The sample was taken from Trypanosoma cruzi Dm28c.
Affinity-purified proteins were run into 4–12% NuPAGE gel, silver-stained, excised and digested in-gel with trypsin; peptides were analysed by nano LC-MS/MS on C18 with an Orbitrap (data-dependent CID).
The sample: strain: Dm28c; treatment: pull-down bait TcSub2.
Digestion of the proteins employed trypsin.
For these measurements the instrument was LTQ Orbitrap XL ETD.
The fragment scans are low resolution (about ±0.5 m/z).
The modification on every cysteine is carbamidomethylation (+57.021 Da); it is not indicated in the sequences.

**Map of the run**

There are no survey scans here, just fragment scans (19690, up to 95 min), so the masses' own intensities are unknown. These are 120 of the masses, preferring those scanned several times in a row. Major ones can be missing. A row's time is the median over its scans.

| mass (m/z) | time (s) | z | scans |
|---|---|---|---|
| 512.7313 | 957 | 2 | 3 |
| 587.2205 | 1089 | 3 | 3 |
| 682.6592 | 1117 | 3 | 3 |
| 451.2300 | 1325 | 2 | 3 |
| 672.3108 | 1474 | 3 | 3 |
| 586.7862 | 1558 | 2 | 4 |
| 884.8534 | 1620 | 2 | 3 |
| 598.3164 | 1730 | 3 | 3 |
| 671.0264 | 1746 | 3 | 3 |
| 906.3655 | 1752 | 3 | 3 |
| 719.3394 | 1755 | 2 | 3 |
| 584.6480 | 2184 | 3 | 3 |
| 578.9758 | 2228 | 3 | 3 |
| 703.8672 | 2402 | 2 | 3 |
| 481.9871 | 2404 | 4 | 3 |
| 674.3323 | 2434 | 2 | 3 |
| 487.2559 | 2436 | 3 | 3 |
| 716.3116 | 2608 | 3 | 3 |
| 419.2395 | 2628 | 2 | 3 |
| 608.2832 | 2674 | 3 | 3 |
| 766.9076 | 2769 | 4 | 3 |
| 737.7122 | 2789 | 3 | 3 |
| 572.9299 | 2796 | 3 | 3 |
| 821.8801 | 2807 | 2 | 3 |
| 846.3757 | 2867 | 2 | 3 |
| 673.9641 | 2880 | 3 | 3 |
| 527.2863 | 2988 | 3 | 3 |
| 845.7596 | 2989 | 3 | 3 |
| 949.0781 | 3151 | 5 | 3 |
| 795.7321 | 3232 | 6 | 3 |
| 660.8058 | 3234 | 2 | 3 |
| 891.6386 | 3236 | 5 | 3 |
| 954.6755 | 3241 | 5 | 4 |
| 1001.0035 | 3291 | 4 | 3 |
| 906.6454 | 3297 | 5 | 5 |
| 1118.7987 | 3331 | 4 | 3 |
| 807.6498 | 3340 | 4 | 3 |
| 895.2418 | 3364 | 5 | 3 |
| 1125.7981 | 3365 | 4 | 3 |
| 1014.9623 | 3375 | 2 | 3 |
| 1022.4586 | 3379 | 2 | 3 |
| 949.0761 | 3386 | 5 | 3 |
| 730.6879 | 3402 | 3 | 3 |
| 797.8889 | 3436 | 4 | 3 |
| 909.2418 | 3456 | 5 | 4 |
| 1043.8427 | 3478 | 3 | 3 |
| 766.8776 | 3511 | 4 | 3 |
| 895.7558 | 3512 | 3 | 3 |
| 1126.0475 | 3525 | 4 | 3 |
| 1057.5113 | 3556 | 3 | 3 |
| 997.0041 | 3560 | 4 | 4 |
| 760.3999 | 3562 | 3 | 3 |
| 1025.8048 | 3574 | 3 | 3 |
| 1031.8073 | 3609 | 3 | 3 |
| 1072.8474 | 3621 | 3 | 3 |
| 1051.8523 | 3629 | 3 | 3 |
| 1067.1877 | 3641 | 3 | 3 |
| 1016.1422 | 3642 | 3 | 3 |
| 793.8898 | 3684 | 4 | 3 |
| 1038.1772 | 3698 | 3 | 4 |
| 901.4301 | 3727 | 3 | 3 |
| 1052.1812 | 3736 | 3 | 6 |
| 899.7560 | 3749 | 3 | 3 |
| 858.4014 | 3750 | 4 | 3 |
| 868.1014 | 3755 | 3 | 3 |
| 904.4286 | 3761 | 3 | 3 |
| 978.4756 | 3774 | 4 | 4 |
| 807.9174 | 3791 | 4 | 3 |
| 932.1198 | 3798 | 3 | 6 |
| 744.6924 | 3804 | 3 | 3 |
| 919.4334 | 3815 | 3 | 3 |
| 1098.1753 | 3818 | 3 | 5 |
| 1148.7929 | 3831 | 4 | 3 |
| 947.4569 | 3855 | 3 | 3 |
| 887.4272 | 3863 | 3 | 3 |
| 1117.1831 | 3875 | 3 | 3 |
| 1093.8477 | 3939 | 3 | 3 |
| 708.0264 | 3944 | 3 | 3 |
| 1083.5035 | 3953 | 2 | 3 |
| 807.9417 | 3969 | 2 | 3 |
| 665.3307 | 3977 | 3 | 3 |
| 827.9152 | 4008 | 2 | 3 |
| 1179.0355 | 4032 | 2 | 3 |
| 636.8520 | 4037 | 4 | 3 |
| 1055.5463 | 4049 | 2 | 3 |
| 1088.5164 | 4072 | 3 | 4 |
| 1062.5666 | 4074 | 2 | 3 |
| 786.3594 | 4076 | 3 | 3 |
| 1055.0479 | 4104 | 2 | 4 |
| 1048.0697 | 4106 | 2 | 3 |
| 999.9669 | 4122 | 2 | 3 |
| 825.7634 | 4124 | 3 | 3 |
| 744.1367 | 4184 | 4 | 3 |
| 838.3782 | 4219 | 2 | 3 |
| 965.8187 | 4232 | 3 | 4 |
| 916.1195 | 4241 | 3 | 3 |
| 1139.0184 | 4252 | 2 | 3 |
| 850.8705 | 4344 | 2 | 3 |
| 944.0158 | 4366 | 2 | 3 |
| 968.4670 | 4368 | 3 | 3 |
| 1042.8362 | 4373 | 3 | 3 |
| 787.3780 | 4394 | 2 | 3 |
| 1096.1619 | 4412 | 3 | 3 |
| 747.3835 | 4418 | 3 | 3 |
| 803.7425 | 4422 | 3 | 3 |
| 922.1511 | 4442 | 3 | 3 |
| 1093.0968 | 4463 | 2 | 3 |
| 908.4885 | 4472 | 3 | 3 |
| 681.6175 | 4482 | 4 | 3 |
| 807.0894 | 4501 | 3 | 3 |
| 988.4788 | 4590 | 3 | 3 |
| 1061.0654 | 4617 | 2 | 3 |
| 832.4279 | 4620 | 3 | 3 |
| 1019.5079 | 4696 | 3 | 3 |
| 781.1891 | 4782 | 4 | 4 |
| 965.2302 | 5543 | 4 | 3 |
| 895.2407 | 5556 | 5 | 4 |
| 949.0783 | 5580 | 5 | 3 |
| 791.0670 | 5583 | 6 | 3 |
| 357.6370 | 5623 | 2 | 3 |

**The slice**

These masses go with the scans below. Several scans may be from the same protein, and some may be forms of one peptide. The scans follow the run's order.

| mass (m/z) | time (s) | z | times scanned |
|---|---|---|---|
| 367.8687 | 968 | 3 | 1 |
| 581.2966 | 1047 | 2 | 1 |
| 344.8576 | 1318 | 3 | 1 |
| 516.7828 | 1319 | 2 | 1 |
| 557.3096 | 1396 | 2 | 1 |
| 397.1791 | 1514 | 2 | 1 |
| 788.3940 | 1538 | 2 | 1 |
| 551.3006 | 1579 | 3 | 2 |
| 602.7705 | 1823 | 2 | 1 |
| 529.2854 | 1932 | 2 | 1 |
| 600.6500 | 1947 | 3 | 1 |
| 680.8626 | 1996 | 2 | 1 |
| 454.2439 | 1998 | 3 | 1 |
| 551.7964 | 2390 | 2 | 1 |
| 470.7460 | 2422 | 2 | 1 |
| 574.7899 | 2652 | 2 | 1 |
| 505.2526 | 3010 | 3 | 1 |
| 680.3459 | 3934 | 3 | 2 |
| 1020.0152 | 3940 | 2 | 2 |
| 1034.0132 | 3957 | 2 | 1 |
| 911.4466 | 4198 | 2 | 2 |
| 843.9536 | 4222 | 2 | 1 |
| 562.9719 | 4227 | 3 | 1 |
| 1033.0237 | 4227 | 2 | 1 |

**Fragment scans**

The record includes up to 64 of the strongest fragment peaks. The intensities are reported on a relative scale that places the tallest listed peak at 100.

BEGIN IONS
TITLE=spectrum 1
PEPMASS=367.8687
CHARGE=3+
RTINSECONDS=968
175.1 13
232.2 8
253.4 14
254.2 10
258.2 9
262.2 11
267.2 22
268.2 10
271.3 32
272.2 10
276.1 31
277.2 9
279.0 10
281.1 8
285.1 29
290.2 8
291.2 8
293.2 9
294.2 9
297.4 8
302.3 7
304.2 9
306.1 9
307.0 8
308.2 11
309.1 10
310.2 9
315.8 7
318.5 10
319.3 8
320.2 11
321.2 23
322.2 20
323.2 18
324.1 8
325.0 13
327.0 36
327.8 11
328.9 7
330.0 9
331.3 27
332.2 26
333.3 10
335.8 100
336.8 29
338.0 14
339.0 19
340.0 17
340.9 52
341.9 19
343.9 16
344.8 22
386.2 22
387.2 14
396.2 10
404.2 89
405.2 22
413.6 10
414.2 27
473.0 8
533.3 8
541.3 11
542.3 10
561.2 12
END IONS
Interpreted peaks:
y1	175.1
y2	276.1
y3	404.2
y4	541.3
y4++	271.3
y5++	344.8
y7+++	315.8
b2	285.1
b3	414.2
b4	561.2
b4++	281.1
b5-H2O++	340.9
a3 or y3-H2O	386.2
y3 isotope	405.2
First choice: RKEFHQTR - 99%
Protein: NTF2 domain-containing protein (C3747_271g40, A0A2V2VFX3)

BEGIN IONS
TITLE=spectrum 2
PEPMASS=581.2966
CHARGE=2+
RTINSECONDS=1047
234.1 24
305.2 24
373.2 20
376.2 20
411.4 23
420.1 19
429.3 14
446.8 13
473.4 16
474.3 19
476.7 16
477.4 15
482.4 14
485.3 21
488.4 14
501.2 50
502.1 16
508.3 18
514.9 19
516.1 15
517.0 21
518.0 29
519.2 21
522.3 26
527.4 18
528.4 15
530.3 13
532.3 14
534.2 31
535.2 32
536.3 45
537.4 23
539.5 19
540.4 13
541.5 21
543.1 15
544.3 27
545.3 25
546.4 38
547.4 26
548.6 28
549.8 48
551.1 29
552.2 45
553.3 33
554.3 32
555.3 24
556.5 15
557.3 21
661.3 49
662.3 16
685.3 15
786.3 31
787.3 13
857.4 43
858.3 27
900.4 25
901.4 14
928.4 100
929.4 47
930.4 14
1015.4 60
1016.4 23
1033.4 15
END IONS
Interpreted peaks:
y2	234.1
y3	305.2
y4	376.2
y7	661.3
b3	373.2
b4	501.2
b6	685.3
b7	786.3
b8	857.4
b9	928.4
b10	1015.4
y9-H2O or a9	900.4
b4 isotope	502.1
y7 isotope	662.3
b7 isotope	787.3
b8 isotope	858.3
b9 isotope	929.4
b10 isotope	1016.4
First choice: SREQPSTAASK - 99%
Protein: NTF2 domain-containing protein (C3747_271g40, A0A2V2VFX3)

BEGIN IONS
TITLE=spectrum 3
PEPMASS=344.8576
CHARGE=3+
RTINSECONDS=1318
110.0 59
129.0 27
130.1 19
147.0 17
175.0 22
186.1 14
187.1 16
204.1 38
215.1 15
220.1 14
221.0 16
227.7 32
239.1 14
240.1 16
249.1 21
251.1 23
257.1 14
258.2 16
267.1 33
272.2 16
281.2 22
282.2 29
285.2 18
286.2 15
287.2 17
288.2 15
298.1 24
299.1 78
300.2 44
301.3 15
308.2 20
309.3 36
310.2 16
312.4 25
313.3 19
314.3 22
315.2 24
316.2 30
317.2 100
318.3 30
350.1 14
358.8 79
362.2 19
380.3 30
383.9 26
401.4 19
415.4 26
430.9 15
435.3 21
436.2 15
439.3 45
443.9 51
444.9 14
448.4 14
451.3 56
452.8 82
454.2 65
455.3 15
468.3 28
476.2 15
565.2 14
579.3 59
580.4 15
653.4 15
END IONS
Interpreted peaks:
y1	147.0
y2	204.1
y3	317.2
y4	454.2
y4++	227.7
y6	653.4
y7++	383.9
y8++	448.4
b2	267.1
b3	380.3
b4	451.3
b5	579.3
b6++	358.8
b7++	415.4
b8++	443.9
b2-H2O	249.1
b3-H2O	362.2
a2	239.1
y3-H2O or y8+++	299.1
Imm-H	110.0
y4 isotope	455.3
b5 isotope	580.4
First choice: HEIAQHLGK - 99%
Protein: NTF2 domain-containing protein (C3747_271g40, A0A2V2VFX3)

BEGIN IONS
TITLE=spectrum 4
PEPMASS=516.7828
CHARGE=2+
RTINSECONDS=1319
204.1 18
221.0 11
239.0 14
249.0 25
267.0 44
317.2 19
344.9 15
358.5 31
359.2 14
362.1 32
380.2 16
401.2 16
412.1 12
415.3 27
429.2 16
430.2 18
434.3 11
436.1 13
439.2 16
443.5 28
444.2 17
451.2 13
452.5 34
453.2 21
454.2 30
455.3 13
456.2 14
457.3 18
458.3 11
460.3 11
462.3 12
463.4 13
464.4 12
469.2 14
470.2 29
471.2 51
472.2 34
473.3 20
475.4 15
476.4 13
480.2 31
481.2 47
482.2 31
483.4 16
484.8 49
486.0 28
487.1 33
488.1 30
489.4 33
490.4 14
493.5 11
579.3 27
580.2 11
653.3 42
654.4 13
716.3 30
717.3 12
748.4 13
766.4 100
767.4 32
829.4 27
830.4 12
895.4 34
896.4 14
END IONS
The same neutral mass as scan 3, in a different charge state and at about the same time. The peaks in common include scan 3's b2, b3, b4, b5, y2, y3, y4 and y6.
Interpreted peaks:
y2	204.1
y3	317.2
y4	454.2
y6	653.3
y7	766.4
y8	895.4
b2	267.0
b3	380.2
b4	451.2
b5	579.3
b6	716.3
b7	829.4
b2-H2O	249.0
b3-H2O	362.1
a2	239.0
b5 isotope	580.2
y6 isotope	654.4
b6 isotope	717.3
y7 isotope	767.4
b7 isotope	830.4
y8 isotope	896.4
First choice: HEIAQHLGK - 99%
Protein: NTF2 domain-containing protein (C3747_271g40, A0A2V2VFX3)

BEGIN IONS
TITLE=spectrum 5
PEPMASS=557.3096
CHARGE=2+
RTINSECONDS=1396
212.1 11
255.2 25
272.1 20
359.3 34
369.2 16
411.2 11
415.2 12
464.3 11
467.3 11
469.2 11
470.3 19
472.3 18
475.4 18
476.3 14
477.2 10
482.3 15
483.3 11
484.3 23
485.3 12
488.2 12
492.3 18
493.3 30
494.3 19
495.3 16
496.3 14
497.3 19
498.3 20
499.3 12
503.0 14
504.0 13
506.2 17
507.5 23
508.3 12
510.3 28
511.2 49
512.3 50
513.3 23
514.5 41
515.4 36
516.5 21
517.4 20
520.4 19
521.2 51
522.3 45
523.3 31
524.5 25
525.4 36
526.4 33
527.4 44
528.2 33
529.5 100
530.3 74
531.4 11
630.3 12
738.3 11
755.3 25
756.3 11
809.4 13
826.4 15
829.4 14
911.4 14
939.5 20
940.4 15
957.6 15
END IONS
Interpreted peaks:
y3	359.3
y4	488.2
y6	630.3
y8	829.4
y8++	415.2
y9	957.6
b4	484.3
b7	755.3
b8	826.4
b9	939.5
b4-NH3	467.3
b7-NH3	738.3
b8-NH3	809.4
b7 isotope	756.3
b9 isotope	940.4
First choice: RQQAAAEALR - 90%
Protein: NTF2 domain-containing protein (C3747_271g40, A0A2V2VFX3)

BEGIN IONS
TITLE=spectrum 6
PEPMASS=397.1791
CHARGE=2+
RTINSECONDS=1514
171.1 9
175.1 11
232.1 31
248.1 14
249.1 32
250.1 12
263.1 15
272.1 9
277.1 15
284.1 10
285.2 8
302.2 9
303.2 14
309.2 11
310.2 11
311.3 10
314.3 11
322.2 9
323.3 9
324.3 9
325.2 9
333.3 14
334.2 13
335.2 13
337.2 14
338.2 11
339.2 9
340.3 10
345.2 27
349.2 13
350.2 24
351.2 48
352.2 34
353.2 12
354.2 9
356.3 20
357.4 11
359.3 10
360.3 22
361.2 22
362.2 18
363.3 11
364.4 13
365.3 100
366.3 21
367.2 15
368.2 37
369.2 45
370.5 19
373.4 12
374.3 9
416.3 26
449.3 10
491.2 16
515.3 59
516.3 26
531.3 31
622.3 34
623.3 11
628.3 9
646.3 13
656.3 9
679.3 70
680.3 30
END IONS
Interpreted peaks:
y1	175.1
y2	232.1
y3	345.2
y4	416.3
y5	531.3
y6	646.3
b2	263.1
a3	350.2
First choice: M(+15.99)DDALGR - 90%
Protein: NTF2 domain-containing protein (C3747_271g40, A0A2V2VFX3)

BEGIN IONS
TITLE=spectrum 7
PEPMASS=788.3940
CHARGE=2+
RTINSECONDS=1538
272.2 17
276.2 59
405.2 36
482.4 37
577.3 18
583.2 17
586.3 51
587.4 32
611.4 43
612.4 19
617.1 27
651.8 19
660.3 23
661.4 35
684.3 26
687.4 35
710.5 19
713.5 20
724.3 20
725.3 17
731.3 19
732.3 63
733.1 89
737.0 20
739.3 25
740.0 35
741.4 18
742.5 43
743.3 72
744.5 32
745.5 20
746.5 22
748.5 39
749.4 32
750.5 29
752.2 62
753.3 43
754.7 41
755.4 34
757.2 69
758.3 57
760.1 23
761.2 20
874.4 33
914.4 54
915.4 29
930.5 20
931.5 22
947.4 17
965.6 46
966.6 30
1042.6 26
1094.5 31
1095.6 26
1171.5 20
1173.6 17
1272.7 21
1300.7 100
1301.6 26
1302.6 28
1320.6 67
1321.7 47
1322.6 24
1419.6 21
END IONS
Interpreted peaks:
y2	276.2
y3	405.2
y8	965.6
y9	1094.5
y11	1320.6
y12	1419.6
y12++	710.5
b4	482.4
b5	611.4
b8	914.4
b9	1042.6
b10	1171.5
b10++	586.3
b11	1300.7
y11-H2O	1302.6
a11	1272.7
b8 isotope	915.4
y8 isotope	966.6
y9 isotope	1095.6
b11 isotope	1301.6
y11 isotope	1321.7
First choice: RVPEETAMKEETR - 99%
Protein: NTF2 domain-containing protein (C3747_271g40, A0A2V2VFX3)

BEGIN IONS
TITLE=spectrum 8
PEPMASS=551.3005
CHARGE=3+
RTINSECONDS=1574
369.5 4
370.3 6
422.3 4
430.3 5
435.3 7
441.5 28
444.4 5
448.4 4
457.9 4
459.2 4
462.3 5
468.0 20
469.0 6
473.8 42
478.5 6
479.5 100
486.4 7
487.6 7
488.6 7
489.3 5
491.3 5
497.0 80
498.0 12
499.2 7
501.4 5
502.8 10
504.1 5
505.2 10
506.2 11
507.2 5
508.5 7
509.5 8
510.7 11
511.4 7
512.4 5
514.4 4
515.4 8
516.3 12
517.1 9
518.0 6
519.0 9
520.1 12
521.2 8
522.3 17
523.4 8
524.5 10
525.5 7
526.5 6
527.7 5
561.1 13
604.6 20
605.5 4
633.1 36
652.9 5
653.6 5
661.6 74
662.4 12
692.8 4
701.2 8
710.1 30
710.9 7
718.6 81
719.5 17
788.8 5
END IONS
Interpreted peaks:
y9++	497.0
y10++	561.1
y11++	604.6
y12++	633.1
y13++	661.6
y13+++	441.5
y14++	718.6
b10++ or y14+++	479.5
First choice: SENGGSKPSIARPVPR - 99%
Protein: NTF2 domain-containing protein (C3747_271g40, A0A2V2VFX3)

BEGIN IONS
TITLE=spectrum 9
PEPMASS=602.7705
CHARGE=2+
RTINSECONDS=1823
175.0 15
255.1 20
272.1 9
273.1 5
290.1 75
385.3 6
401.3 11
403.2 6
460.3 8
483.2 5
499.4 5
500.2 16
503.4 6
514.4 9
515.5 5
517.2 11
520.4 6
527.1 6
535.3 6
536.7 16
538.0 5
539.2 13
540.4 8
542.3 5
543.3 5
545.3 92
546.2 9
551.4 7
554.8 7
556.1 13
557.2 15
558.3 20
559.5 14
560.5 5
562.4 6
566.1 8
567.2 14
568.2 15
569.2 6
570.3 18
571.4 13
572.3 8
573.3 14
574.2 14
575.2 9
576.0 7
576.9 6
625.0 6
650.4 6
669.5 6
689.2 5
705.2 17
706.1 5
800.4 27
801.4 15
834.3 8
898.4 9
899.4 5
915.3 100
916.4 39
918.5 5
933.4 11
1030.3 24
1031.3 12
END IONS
Interpreted peaks:
y1	175.0
y2	290.1
y5	705.2
y6	834.3
y7	933.4
y8++	545.3
b2	272.1
b4	500.2
b6	800.4
b7	915.3
b8	1030.3
b2-NH3	255.1
b4-NH3	483.2
y5 isotope	706.1
b6 isotope	801.4
b7 isotope	916.4
b8 isotope	1031.3
First choice: DRVEWNDDR - 99%
Protein: NTF2 domain-containing protein (C3747_271g40, A0A2V2VFX3)

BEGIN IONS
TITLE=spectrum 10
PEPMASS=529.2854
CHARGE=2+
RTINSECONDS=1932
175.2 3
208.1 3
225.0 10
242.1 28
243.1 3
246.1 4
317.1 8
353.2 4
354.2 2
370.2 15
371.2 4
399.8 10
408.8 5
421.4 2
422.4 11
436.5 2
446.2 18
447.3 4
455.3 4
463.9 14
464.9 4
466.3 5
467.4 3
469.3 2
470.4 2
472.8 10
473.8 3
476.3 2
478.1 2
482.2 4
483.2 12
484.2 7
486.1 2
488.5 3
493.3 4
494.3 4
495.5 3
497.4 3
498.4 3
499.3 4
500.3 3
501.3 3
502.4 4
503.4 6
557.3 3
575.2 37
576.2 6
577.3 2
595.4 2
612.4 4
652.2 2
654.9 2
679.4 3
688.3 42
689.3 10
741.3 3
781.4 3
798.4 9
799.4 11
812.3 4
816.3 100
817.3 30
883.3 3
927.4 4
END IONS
Interpreted peaks:
y1	175.2
y2	246.1
y3	317.1
y4	446.2
y5	575.2
y6	688.3
y7	816.3
y8++	472.8
b2	242.1
b3	370.2
b4	483.2
b5	612.4
b6	741.3
b7	812.3
b8	883.3
y7-H2O	798.4
y7-NH3	799.4
y7-H2O++	399.8
y8-NH3	927.4
y8-H2O++	463.9
b2-NH3	225.0
b3-NH3	353.2
b3 isotope	371.2
y4 isotope	447.3
y5 isotope	576.2
y6 isotope	689.3
y7 isotope	817.3
First choice: LQQLEEAAR - 99%
Protein: NTF2 domain-containing protein (C3747_271g40, A0A2V2VFX3)

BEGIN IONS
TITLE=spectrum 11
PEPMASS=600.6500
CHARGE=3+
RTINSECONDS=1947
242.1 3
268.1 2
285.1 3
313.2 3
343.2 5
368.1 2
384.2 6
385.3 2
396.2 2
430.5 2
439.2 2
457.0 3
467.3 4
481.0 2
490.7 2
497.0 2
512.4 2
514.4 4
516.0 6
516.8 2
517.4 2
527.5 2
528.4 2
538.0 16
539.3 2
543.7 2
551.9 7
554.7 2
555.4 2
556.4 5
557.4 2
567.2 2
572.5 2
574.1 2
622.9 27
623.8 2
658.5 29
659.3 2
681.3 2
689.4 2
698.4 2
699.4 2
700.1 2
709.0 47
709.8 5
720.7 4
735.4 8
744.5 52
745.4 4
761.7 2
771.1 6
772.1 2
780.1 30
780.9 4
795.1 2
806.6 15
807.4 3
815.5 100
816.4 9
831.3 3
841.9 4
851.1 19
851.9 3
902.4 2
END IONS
Interpreted peaks:
y3	343.2
y11++	551.9
y13++	622.9
y14++	658.5
y15++	709.0
y16++	744.5
y17++	780.1
y18++	815.5
y19++	851.1
b3	242.1
b4	313.2
b5	384.2
b7	556.4
y18-H2O++	806.6
y18-H2O+++ or b7-H2O	538.0
b5 isotope	385.3
b7 isotope	557.4
First choice: VAAAATAAAAATGSTRDPAR - 99%
Protein: NTF2 domain-containing protein (C3747_271g40, A0A2V2VFX3)

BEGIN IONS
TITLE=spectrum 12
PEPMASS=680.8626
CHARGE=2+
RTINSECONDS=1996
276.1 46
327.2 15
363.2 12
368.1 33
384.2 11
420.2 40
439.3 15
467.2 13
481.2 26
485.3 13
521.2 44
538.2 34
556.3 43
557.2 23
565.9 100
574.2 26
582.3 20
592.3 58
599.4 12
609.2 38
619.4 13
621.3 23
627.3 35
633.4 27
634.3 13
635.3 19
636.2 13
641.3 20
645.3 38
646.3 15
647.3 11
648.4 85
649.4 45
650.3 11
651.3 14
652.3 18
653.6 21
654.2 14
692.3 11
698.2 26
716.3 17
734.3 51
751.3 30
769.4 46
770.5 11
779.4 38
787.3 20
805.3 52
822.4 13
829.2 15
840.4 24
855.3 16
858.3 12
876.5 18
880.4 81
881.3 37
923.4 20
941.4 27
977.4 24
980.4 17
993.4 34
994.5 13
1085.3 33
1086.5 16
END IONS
Interpreted peaks:
y2	276.1
y3	363.2
y4	420.2
y5	521.2
y6	592.3
y8	734.3
y8++	368.1
y9	805.3
y10	876.5
y11	977.4
b5	384.2
b6	485.3
b7	556.3
b8	627.3
b9	698.2
b10	769.4
b11	840.4
b12	941.4
y6-H2O	574.2
y8-H2O	716.3
b6-H2O	467.2
b7-H2O	538.2
b10-H2O	751.3
b11-H2O	822.4
b12-H2O	923.4
b13-H2O	980.4
b10 isotope	770.5
First choice: VAAAATAAAAATGSTR - 99%
Protein: NTF2 domain-containing protein (C3747_271g40, A0A2V2VFX3)

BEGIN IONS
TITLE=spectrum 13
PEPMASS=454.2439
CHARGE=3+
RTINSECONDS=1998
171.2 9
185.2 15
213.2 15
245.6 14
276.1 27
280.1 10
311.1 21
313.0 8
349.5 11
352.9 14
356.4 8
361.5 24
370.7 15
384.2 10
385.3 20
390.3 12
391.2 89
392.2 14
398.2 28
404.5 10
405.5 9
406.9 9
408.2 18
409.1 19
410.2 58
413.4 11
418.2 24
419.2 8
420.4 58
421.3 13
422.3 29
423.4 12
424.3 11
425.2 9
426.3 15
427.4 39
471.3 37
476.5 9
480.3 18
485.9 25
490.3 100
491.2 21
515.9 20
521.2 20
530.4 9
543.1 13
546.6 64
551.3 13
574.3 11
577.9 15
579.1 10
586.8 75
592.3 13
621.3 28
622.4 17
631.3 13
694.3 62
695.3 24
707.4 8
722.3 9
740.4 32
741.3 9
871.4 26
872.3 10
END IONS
The same neutral mass as scan 12, in a different charge state and at about the same time. Shared peaks include scan 12's b5, y2, y4, y5 and y6.
Interpreted peaks:
y2	276.1
y4	420.4
y5	521.2
y6	592.3
y15++	631.3
b2	171.2
b4	313.0
b5	384.2
b10++	385.3
b12++	471.3
y6-H2O	574.3
y4 isotope	421.3
First choice: VAAAATAAAAATGSTR - 99%
Protein: NTF2 domain-containing protein (C3747_271g40, A0A2V2VFX3)

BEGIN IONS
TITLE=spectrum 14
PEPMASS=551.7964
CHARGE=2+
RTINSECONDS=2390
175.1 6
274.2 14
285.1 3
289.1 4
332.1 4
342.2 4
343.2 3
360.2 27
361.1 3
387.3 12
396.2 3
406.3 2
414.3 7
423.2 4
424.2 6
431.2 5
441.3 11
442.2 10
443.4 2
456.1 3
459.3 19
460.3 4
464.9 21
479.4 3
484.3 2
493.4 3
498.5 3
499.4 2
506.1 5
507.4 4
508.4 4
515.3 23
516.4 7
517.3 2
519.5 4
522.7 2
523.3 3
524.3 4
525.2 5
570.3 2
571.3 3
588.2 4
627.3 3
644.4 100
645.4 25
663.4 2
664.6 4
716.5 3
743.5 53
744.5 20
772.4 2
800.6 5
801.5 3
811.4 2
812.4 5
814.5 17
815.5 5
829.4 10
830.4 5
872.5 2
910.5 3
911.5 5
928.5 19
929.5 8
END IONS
Interpreted peaks:
y2	274.2
y3	387.3
y4	515.3
y5	644.4
y6	743.5
y7	814.5
y8++	464.9
b3	289.1
b4	360.2
b5	459.3
b6	588.2
b7	716.5
b8	829.4
y5-NH3	627.3
b4-H2O	342.2
b5-H2O	441.3
b6-H2O	570.3
b6-NH3	571.3
b8-H2O	811.4
b8-NH3	812.4
a4	332.1
a5	431.2
b9 or y8	928.5
b4 isotope	361.1
b5 isotope	460.3
y4 isotope	516.4
y5 isotope	645.4
y6 isotope	744.5
y7 isotope	815.5
b8 isotope	830.4
First choice: SSNAVEQLVR - 99%
Protein: NTF2 domain-containing protein (C3747_271g40, A0A2V2VFX3)

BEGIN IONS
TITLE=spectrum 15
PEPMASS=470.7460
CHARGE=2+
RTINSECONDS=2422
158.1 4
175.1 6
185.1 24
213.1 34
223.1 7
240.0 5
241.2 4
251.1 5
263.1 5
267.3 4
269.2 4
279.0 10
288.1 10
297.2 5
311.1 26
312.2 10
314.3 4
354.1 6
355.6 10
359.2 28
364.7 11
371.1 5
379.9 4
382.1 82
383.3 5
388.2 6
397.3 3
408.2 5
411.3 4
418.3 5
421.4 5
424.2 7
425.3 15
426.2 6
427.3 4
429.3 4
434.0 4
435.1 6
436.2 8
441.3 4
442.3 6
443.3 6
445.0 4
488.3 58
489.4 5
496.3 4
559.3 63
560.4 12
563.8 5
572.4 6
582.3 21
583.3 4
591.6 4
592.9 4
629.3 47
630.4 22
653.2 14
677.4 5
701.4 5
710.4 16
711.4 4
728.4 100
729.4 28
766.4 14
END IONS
Against scan 5, the neutral mass is about 173.13 Da lighter. Recurring here: scan 5's y3 and y4. Shifted by that mass: that scan's b4 to 311.1 (b3 here), b7 to 582.3 (b6 here), b8 to 653.2 (b7 here), b9 to 766.4 (b8 here).
Interpreted peaks:
y1	175.1
y2	288.1
y3	359.2
y4	488.3
y5	559.3
y7	701.4
b2	240.0
b3	311.1
b4	382.1
b6	582.3
b7	653.2
b8	766.4
y1-NH3	158.1
b2-NH3	223.1
b5-H2O	435.1
b5-NH3	436.2
a4	354.1
b4 isotope	383.3
y4 isotope	489.4
y5 isotope	560.4
b6 isotope	583.3
First choice: (-17.03)-QQAAAEALR - 99%
Protein: NTF2 domain-containing protein (C3747_271g40, A0A2V2VFX3)

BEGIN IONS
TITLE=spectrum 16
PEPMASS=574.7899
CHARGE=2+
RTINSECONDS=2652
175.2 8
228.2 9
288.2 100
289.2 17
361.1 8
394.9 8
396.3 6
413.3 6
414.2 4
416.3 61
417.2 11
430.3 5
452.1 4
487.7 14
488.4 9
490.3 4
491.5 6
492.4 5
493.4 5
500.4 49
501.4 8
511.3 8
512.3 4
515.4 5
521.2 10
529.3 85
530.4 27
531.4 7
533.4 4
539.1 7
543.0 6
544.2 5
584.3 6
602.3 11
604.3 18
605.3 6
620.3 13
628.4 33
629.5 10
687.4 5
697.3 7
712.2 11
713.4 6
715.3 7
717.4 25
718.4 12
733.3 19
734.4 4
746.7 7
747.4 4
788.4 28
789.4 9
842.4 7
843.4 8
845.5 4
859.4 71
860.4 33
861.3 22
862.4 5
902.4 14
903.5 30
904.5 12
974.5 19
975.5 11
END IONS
Interpreted peaks:
y2	288.2
y3	416.3
y4	529.3
y5	628.4
y6	788.4
y6++	394.9
y7	903.5
y8	974.5
y8++	487.7
b4	361.1
b5	521.2
b6	620.3
b7	733.3
y4-H2O	511.3
b3-H2O	228.2
b6-H2O	602.3
b7-H2O	715.3
b8-H2O	843.4
y1 or b2	175.2
y3 isotope	417.2
y4 isotope	530.4
y5 isotope	629.5
b7 isotope	734.4
y6 isotope	789.4
y7 isotope	904.5
y8 isotope	975.5
First choice: SSADCVLQLR - 99%
Protein: NTF2 domain-containing protein (C3747_271g40, A0A2V2VFX3)

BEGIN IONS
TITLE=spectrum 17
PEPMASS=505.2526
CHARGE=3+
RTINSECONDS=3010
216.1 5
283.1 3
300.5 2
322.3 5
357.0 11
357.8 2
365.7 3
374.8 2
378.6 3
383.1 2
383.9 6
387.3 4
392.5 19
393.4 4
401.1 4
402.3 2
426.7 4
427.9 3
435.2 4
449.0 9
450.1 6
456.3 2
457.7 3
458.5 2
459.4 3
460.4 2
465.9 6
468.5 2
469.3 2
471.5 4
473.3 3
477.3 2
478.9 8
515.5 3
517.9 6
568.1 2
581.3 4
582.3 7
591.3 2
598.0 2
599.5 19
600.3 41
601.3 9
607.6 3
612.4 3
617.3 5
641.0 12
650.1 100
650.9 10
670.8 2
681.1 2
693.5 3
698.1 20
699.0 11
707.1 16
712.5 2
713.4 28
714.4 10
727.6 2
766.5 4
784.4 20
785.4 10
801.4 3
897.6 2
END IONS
Interpreted peaks:
y2	322.3
y4	600.3
y5	713.4
y6	784.4
y7	897.6
y8++	517.9
y9++	599.5
y10++	650.1
y11++	707.1
b2	216.1
b5	617.3
b6++	365.7
b7	801.4
y4-H2O	582.3
y10-H2O++	641.0
b7-H2O++ or y6++	392.5
b8-H2O++ or y7++	449.0
y4 isotope	601.3
y5 isotope	714.4
y6 isotope	785.4
First choice: TNTYHIAIDYFR - 99%
Protein: NTF2 domain-containing protein (C3747_271g40, A0A2V2VFX3)

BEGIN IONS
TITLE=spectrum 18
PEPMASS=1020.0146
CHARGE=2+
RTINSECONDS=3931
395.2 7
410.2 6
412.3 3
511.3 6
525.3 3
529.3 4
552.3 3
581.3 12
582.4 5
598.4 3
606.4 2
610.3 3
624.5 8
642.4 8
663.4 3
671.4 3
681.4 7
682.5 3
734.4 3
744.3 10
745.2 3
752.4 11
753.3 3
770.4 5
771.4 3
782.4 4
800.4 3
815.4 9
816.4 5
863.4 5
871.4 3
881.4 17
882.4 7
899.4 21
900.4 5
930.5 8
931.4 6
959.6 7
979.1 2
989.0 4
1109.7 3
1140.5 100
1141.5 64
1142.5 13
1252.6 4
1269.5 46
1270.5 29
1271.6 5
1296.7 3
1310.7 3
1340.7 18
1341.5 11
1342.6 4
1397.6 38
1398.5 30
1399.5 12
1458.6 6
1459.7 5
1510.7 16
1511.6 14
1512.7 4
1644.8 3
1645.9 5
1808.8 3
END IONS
Interpreted peaks:
y3	395.2
y4	581.3
y5	744.3
y6	815.4
y7	930.5
y9	1140.5
y10	1269.5
y11	1340.7
y12	1397.6
y13	1510.7
b6	529.3
b7	642.4
b9	770.4
b10	899.4
b12	1109.7
b15	1458.6
b16	1644.8
y10-NH3	1252.6
b5-H2O	412.3
b6-H2O	511.3
b7-H2O	624.5
b8-H2O	681.4
b9-H2O	752.4
b10-H2O	881.4
a8	671.4
a10	871.4
y4 isotope	582.4
b8-H2O isotope	682.5
y5 isotope	745.2
b9-H2O isotope	753.3
b9 isotope	771.4
y6 isotope	816.4
b10-H2O isotope	882.4
b10 isotope	900.4
y7 isotope	931.4
y9 isotope	1141.5
y10 isotope	1270.5
y11 isotope	1341.5
y12 isotope	1398.5
b15 isotope	1459.7
y13 isotope	1511.6
First choice: AAVTSVLGAEPIDAYWYGR - 99%
Protein: a variant or close relative of NTF2 domain-containing protein (C3747_271g40, A0A2V2VFX3)

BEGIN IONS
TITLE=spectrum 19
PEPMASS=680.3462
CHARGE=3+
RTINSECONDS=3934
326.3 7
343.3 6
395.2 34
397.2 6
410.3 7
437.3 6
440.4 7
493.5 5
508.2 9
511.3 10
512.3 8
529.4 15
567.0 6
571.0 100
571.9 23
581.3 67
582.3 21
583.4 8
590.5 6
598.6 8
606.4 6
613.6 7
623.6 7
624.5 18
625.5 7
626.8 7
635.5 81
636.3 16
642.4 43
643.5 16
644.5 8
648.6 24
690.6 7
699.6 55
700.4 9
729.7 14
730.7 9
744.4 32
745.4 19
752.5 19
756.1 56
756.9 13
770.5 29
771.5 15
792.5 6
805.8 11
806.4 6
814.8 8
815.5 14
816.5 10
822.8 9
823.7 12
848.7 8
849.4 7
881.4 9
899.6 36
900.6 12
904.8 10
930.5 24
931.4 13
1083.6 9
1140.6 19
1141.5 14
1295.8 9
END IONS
Same neutral mass as scan 18, at another charge and at about the same time. The peaks in common include that scan's b7, b9, y3, y4, y5, y6, y7 and y9.
Interpreted peaks:
y3	395.2
y4	581.3
y5	744.4
y6	815.5
y7	930.5
y9	1140.6
y9++	571.0
y10++	635.5
y12++	699.6
y13++	756.1
y14++	805.8
b4	343.3
b6	529.4
b7	642.4
b9	770.5
b14	1295.8
b14++	648.6
b16++	822.8
b17++	904.8
b6-H2O	511.3
b7-H2O	624.5
b9-H2O	752.5
y16++ or b10	899.6
y4 isotope	582.3
b7-H2O isotope	625.5
b7 isotope	643.5
y5 isotope	745.4
b9 isotope	771.5
y7 isotope	931.4
y9 isotope	1141.5
First choice: AAVTSVLGAEPIDAYWYGR - 99%
Protein: a variant or close relative of NTF2 domain-containing protein (C3747_271g40, A0A2V2VFX3)

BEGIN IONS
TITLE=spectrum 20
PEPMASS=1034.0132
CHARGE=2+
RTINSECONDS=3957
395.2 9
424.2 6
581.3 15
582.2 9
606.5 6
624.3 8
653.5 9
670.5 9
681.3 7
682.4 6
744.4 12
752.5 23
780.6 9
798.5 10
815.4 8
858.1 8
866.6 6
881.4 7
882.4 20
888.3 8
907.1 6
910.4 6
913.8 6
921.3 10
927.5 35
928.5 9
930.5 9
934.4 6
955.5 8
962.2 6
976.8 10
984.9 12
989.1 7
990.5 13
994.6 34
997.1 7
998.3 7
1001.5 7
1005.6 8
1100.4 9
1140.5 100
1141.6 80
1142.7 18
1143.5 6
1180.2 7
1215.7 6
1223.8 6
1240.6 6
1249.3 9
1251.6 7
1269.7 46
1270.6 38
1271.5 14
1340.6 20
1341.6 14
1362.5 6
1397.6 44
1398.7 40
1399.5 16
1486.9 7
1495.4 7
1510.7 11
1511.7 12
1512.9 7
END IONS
Interpreted peaks:
y3	395.2
y4	581.3
y5	744.4
y6	815.4
y7	930.5
y9	1140.5
y10	1269.7
y11	1340.6
y12	1397.6
y13	1510.7
b7	670.5
b9	798.5
b10	927.5
b15	1486.9
y10-H2O	1251.6
b10-NH3	910.4
b10 isotope	928.5
y9 isotope	1141.6
y10 isotope	1270.6
y11 isotope	1341.6
y12 isotope	1398.7
y13 isotope	1511.7
First choice: AAVTS(+27.99)VLGAEPIDAYWYGR - 45% / AAVT(+27.99)SVLGAEPIDAYWYGR - 30% / (+27.99)-AAVTSVLGAEPIDAYWYGR - 5% / something unlisted - 20%
The fragments leave the site open.
Protein: a variant or close relative of NTF2 domain-containing protein (C3747_271g40, A0A2V2VFX3), if the peptide is right

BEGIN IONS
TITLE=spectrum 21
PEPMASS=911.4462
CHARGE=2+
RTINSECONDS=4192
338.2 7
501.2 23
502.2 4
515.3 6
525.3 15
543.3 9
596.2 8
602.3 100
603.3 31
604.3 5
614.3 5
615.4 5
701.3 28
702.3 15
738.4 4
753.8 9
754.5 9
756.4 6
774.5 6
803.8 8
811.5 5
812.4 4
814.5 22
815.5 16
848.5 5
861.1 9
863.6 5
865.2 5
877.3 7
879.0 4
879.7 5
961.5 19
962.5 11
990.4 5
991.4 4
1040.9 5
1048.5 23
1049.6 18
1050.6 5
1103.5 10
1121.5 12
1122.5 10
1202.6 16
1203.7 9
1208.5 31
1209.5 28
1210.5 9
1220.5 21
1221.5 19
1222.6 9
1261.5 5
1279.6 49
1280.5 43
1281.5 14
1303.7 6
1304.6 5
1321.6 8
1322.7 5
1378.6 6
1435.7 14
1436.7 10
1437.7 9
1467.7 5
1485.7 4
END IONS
Interpreted peaks:
y2	338.2
y3	501.2
y4	602.3
y5	701.3
y6	814.5
y7	961.5
y8	1048.5
y9	1208.5
y10	1279.6
y11	1378.6
y12	1435.7
y13++	753.8
b6	543.3
b7	614.3
b8	774.5
b11	1121.5
b12	1220.5
b13	1321.6
y10-H2O	1261.5
b6-H2O	525.3
b7-H2O	596.2
b8-H2O	756.4
b10-H2O	990.4
b11-H2O	1103.5
b12-H2O	1202.6
b13-H2O	1303.7
b14-NH3	1467.7
a6	515.3
y3 isotope	502.2
y4 isotope	603.3
y5 isotope	702.3
y7 isotope	962.5
y8 isotope	1049.6
b11 isotope	1122.5
b12-H2O isotope	1203.7
y9 isotope	1209.5
b12 isotope	1221.5
y10 isotope	1280.5
b13-H2O isotope	1304.6
b13 isotope	1322.7
y12 isotope	1436.7
First choice: DTVAGVACSFLVTYYR - 99%
Protein: NTF2 domain-containing protein (C3747_271g40, A0A2V2VFX3)

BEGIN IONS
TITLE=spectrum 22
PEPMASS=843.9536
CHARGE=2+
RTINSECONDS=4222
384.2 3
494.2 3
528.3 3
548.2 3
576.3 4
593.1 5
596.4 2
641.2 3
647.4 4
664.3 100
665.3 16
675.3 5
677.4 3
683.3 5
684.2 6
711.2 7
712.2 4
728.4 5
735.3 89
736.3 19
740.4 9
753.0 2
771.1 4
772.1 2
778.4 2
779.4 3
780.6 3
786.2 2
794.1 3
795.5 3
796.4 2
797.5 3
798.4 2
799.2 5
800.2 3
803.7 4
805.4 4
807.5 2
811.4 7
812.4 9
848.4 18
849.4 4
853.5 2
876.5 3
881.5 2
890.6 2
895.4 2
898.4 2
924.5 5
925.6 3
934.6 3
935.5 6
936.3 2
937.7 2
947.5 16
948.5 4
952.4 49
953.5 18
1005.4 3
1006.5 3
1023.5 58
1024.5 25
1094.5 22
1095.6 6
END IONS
Interpreted peaks:
y5	664.3
y6	735.3
y7	848.4
y8	947.5
y9	1094.5
b4	494.2
b6	740.4
b8	952.4
b9	1023.5
b5-NH3	576.3
b8-NH3	935.5
b9-H2O	1005.4
a7	811.4
a8	924.5
y5 isotope	665.3
y6 isotope	736.3
y7 isotope	849.4
b8-NH3 isotope	936.3
y8 isotope	948.5
b8 isotope	953.5
b9 isotope	1024.5
y9 isotope	1095.6
First choice: AFFQVFVLAPTQYR - 90%
Protein: NTF2 domain-containing protein (C3747_271g40, A0A2V2VFX3)

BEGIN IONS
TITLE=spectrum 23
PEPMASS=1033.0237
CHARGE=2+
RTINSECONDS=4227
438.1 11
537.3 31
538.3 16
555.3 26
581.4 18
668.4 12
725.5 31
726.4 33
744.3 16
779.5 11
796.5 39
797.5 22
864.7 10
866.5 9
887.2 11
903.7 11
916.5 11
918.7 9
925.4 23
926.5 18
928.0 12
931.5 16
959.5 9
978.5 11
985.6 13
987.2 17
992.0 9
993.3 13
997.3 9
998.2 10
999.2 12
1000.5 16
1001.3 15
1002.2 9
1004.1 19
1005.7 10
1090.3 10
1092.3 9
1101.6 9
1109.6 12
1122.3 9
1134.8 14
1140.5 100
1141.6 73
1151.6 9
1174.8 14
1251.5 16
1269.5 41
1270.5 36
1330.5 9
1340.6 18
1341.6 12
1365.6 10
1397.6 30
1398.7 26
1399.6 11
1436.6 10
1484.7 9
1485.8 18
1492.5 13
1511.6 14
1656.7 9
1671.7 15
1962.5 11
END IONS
Interpreted peaks:
y4	581.4
y5	744.3
y9	1140.5
y10	1269.5
y11	1340.6
y12	1397.6
b6	555.3
b7	668.4
b8	725.5
b9	796.5
b10	925.4
b15	1484.7
y5-H2O	726.4
y10-H2O	1251.5
b6-H2O	537.3
b9 isotope	797.5
y9 isotope	1141.6
y10 isotope	1270.5
y11 isotope	1341.6
y12 isotope	1398.7
First choice: (+26.02)-AAVTSVLGAEPIDAYWYGR - 40% / something unlisted - 60%
Protein: a variant or close relative of NTF2 domain-containing protein (C3747_271g40, A0A2V2VFX3), if the peptide is right

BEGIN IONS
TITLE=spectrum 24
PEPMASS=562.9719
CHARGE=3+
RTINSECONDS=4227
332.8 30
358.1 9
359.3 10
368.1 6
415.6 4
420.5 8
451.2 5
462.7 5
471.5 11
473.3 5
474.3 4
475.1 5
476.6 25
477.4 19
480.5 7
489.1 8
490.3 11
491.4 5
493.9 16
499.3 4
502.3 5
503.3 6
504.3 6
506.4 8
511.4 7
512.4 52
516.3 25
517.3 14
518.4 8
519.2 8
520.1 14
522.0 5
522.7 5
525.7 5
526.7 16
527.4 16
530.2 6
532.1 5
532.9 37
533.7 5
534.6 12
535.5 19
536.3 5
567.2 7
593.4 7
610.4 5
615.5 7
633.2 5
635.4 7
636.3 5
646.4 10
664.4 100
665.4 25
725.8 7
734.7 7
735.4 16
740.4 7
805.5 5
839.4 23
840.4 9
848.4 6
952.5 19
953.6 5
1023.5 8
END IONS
Same neutral mass as scan 22, at another charge and at about the same time. Recurring here: scan 22's b6, b8, b9, y5, y6 and y7.
Interpreted peaks:
y4	567.2
y5	664.4
y5++	332.8
y6	735.4
y7	848.4
b5	593.4
b6	740.4
b7	839.4
b8	952.5
b8++	476.6
b9	1023.5
b9++	512.4
y5-H2O	646.4
y5 isotope	665.4
b7 isotope	840.4
b8 isotope	953.6
First choice: AFFQVFVLAPTQYR - 99%
Protein: NTF2 domain-containing protein (C3747_271g40, A0A2V2VFX3)

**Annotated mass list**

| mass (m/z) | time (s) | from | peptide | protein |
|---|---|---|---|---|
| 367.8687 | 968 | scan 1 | RKEFHQTR | NTF2 domain-containing protein (A0A2V2VFX3) |
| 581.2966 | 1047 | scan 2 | SREQPSTAASK | NTF2 domain-containing protein (A0A2V2VFX3) |
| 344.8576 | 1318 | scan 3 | HEIAQHLGK | NTF2 domain-containing protein (A0A2V2VFX3) |
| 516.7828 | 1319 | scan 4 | HEIAQHLGK | NTF2 domain-containing protein (A0A2V2VFX3) |
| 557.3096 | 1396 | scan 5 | RQQAAAEALR | NTF2 domain-containing protein (A0A2V2VFX3) |
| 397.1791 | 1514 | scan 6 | M(+15.99)DDALGR | NTF2 domain-containing protein (A0A2V2VFX3) |
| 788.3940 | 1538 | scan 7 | RVPEETAMKEETR | NTF2 domain-containing protein (A0A2V2VFX3) |
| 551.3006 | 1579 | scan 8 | SENGGSKPSIARPVPR | NTF2 domain-containing protein (A0A2V2VFX3) |
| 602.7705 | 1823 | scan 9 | DRVEWNDDR | NTF2 domain-containing protein (A0A2V2VFX3) |
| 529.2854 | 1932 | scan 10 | LQQLEEAAR | NTF2 domain-containing protein (A0A2V2VFX3) |
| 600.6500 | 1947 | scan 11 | VAAAATAAAAATGSTRDPAR | NTF2 domain-containing protein (A0A2V2VFX3) |
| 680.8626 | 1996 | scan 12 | VAAAATAAAAATGSTR | NTF2 domain-containing protein (A0A2V2VFX3) |
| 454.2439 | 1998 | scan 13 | VAAAATAAAAATGSTR | NTF2 domain-containing protein (A0A2V2VFX3) |
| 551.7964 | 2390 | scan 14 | SSNAVEQLVR | NTF2 domain-containing protein (A0A2V2VFX3) |
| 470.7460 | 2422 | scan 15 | (-17.03)-QQAAAEALR | NTF2 domain-containing protein (A0A2V2VFX3) |
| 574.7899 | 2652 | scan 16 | SSADCVLQLR | NTF2 domain-containing protein (A0A2V2VFX3) |
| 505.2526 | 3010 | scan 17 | TNTYHIAIDYFR | NTF2 domain-containing protein (A0A2V2VFX3) |
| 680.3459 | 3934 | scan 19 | AAVTSVLGAEPIDAYWYGR | a variant or close relative of NTF2 domain-containing protein (A0A2V2VFX3) |
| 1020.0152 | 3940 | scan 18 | AAVTSVLGAEPIDAYWYGR | a variant or close relative of NTF2 domain-containing protein (A0A2V2VFX3) |
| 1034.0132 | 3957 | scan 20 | AAVTS(+27.99)VLGAEPIDAYWYGR (only a guess) | a variant or close relative of NTF2 domain-containing protein (A0A2V2VFX3), if the peptide is right |
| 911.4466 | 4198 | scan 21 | DTVAGVACSFLVTYYR | NTF2 domain-containing protein (A0A2V2VFX3) |
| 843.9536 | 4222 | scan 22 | AFFQVFVLAPTQYR | NTF2 domain-containing protein (A0A2V2VFX3) |
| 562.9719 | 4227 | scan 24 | AFFQVFVLAPTQYR | NTF2 domain-containing protein (A0A2V2VFX3) |
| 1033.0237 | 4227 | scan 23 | (+26.02)-AAVTSVLGAEPIDAYWYGR (only a guess) | a variant or close relative of NTF2 domain-containing protein (A0A2V2VFX3), if the peptide is right |

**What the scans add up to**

- Scans 1, 2, 3, 4, 5, 6, 7, 8, 9, 10, 11, 12, 13, 14, 15, 16, 17, 18, 19, 21, 22 and 24: 18 peptides of NTF2 domain-containing protein (C3747_271g40, A0A2V2VFX3) or of its close relatives. Scans 20 and 23 may belong here too.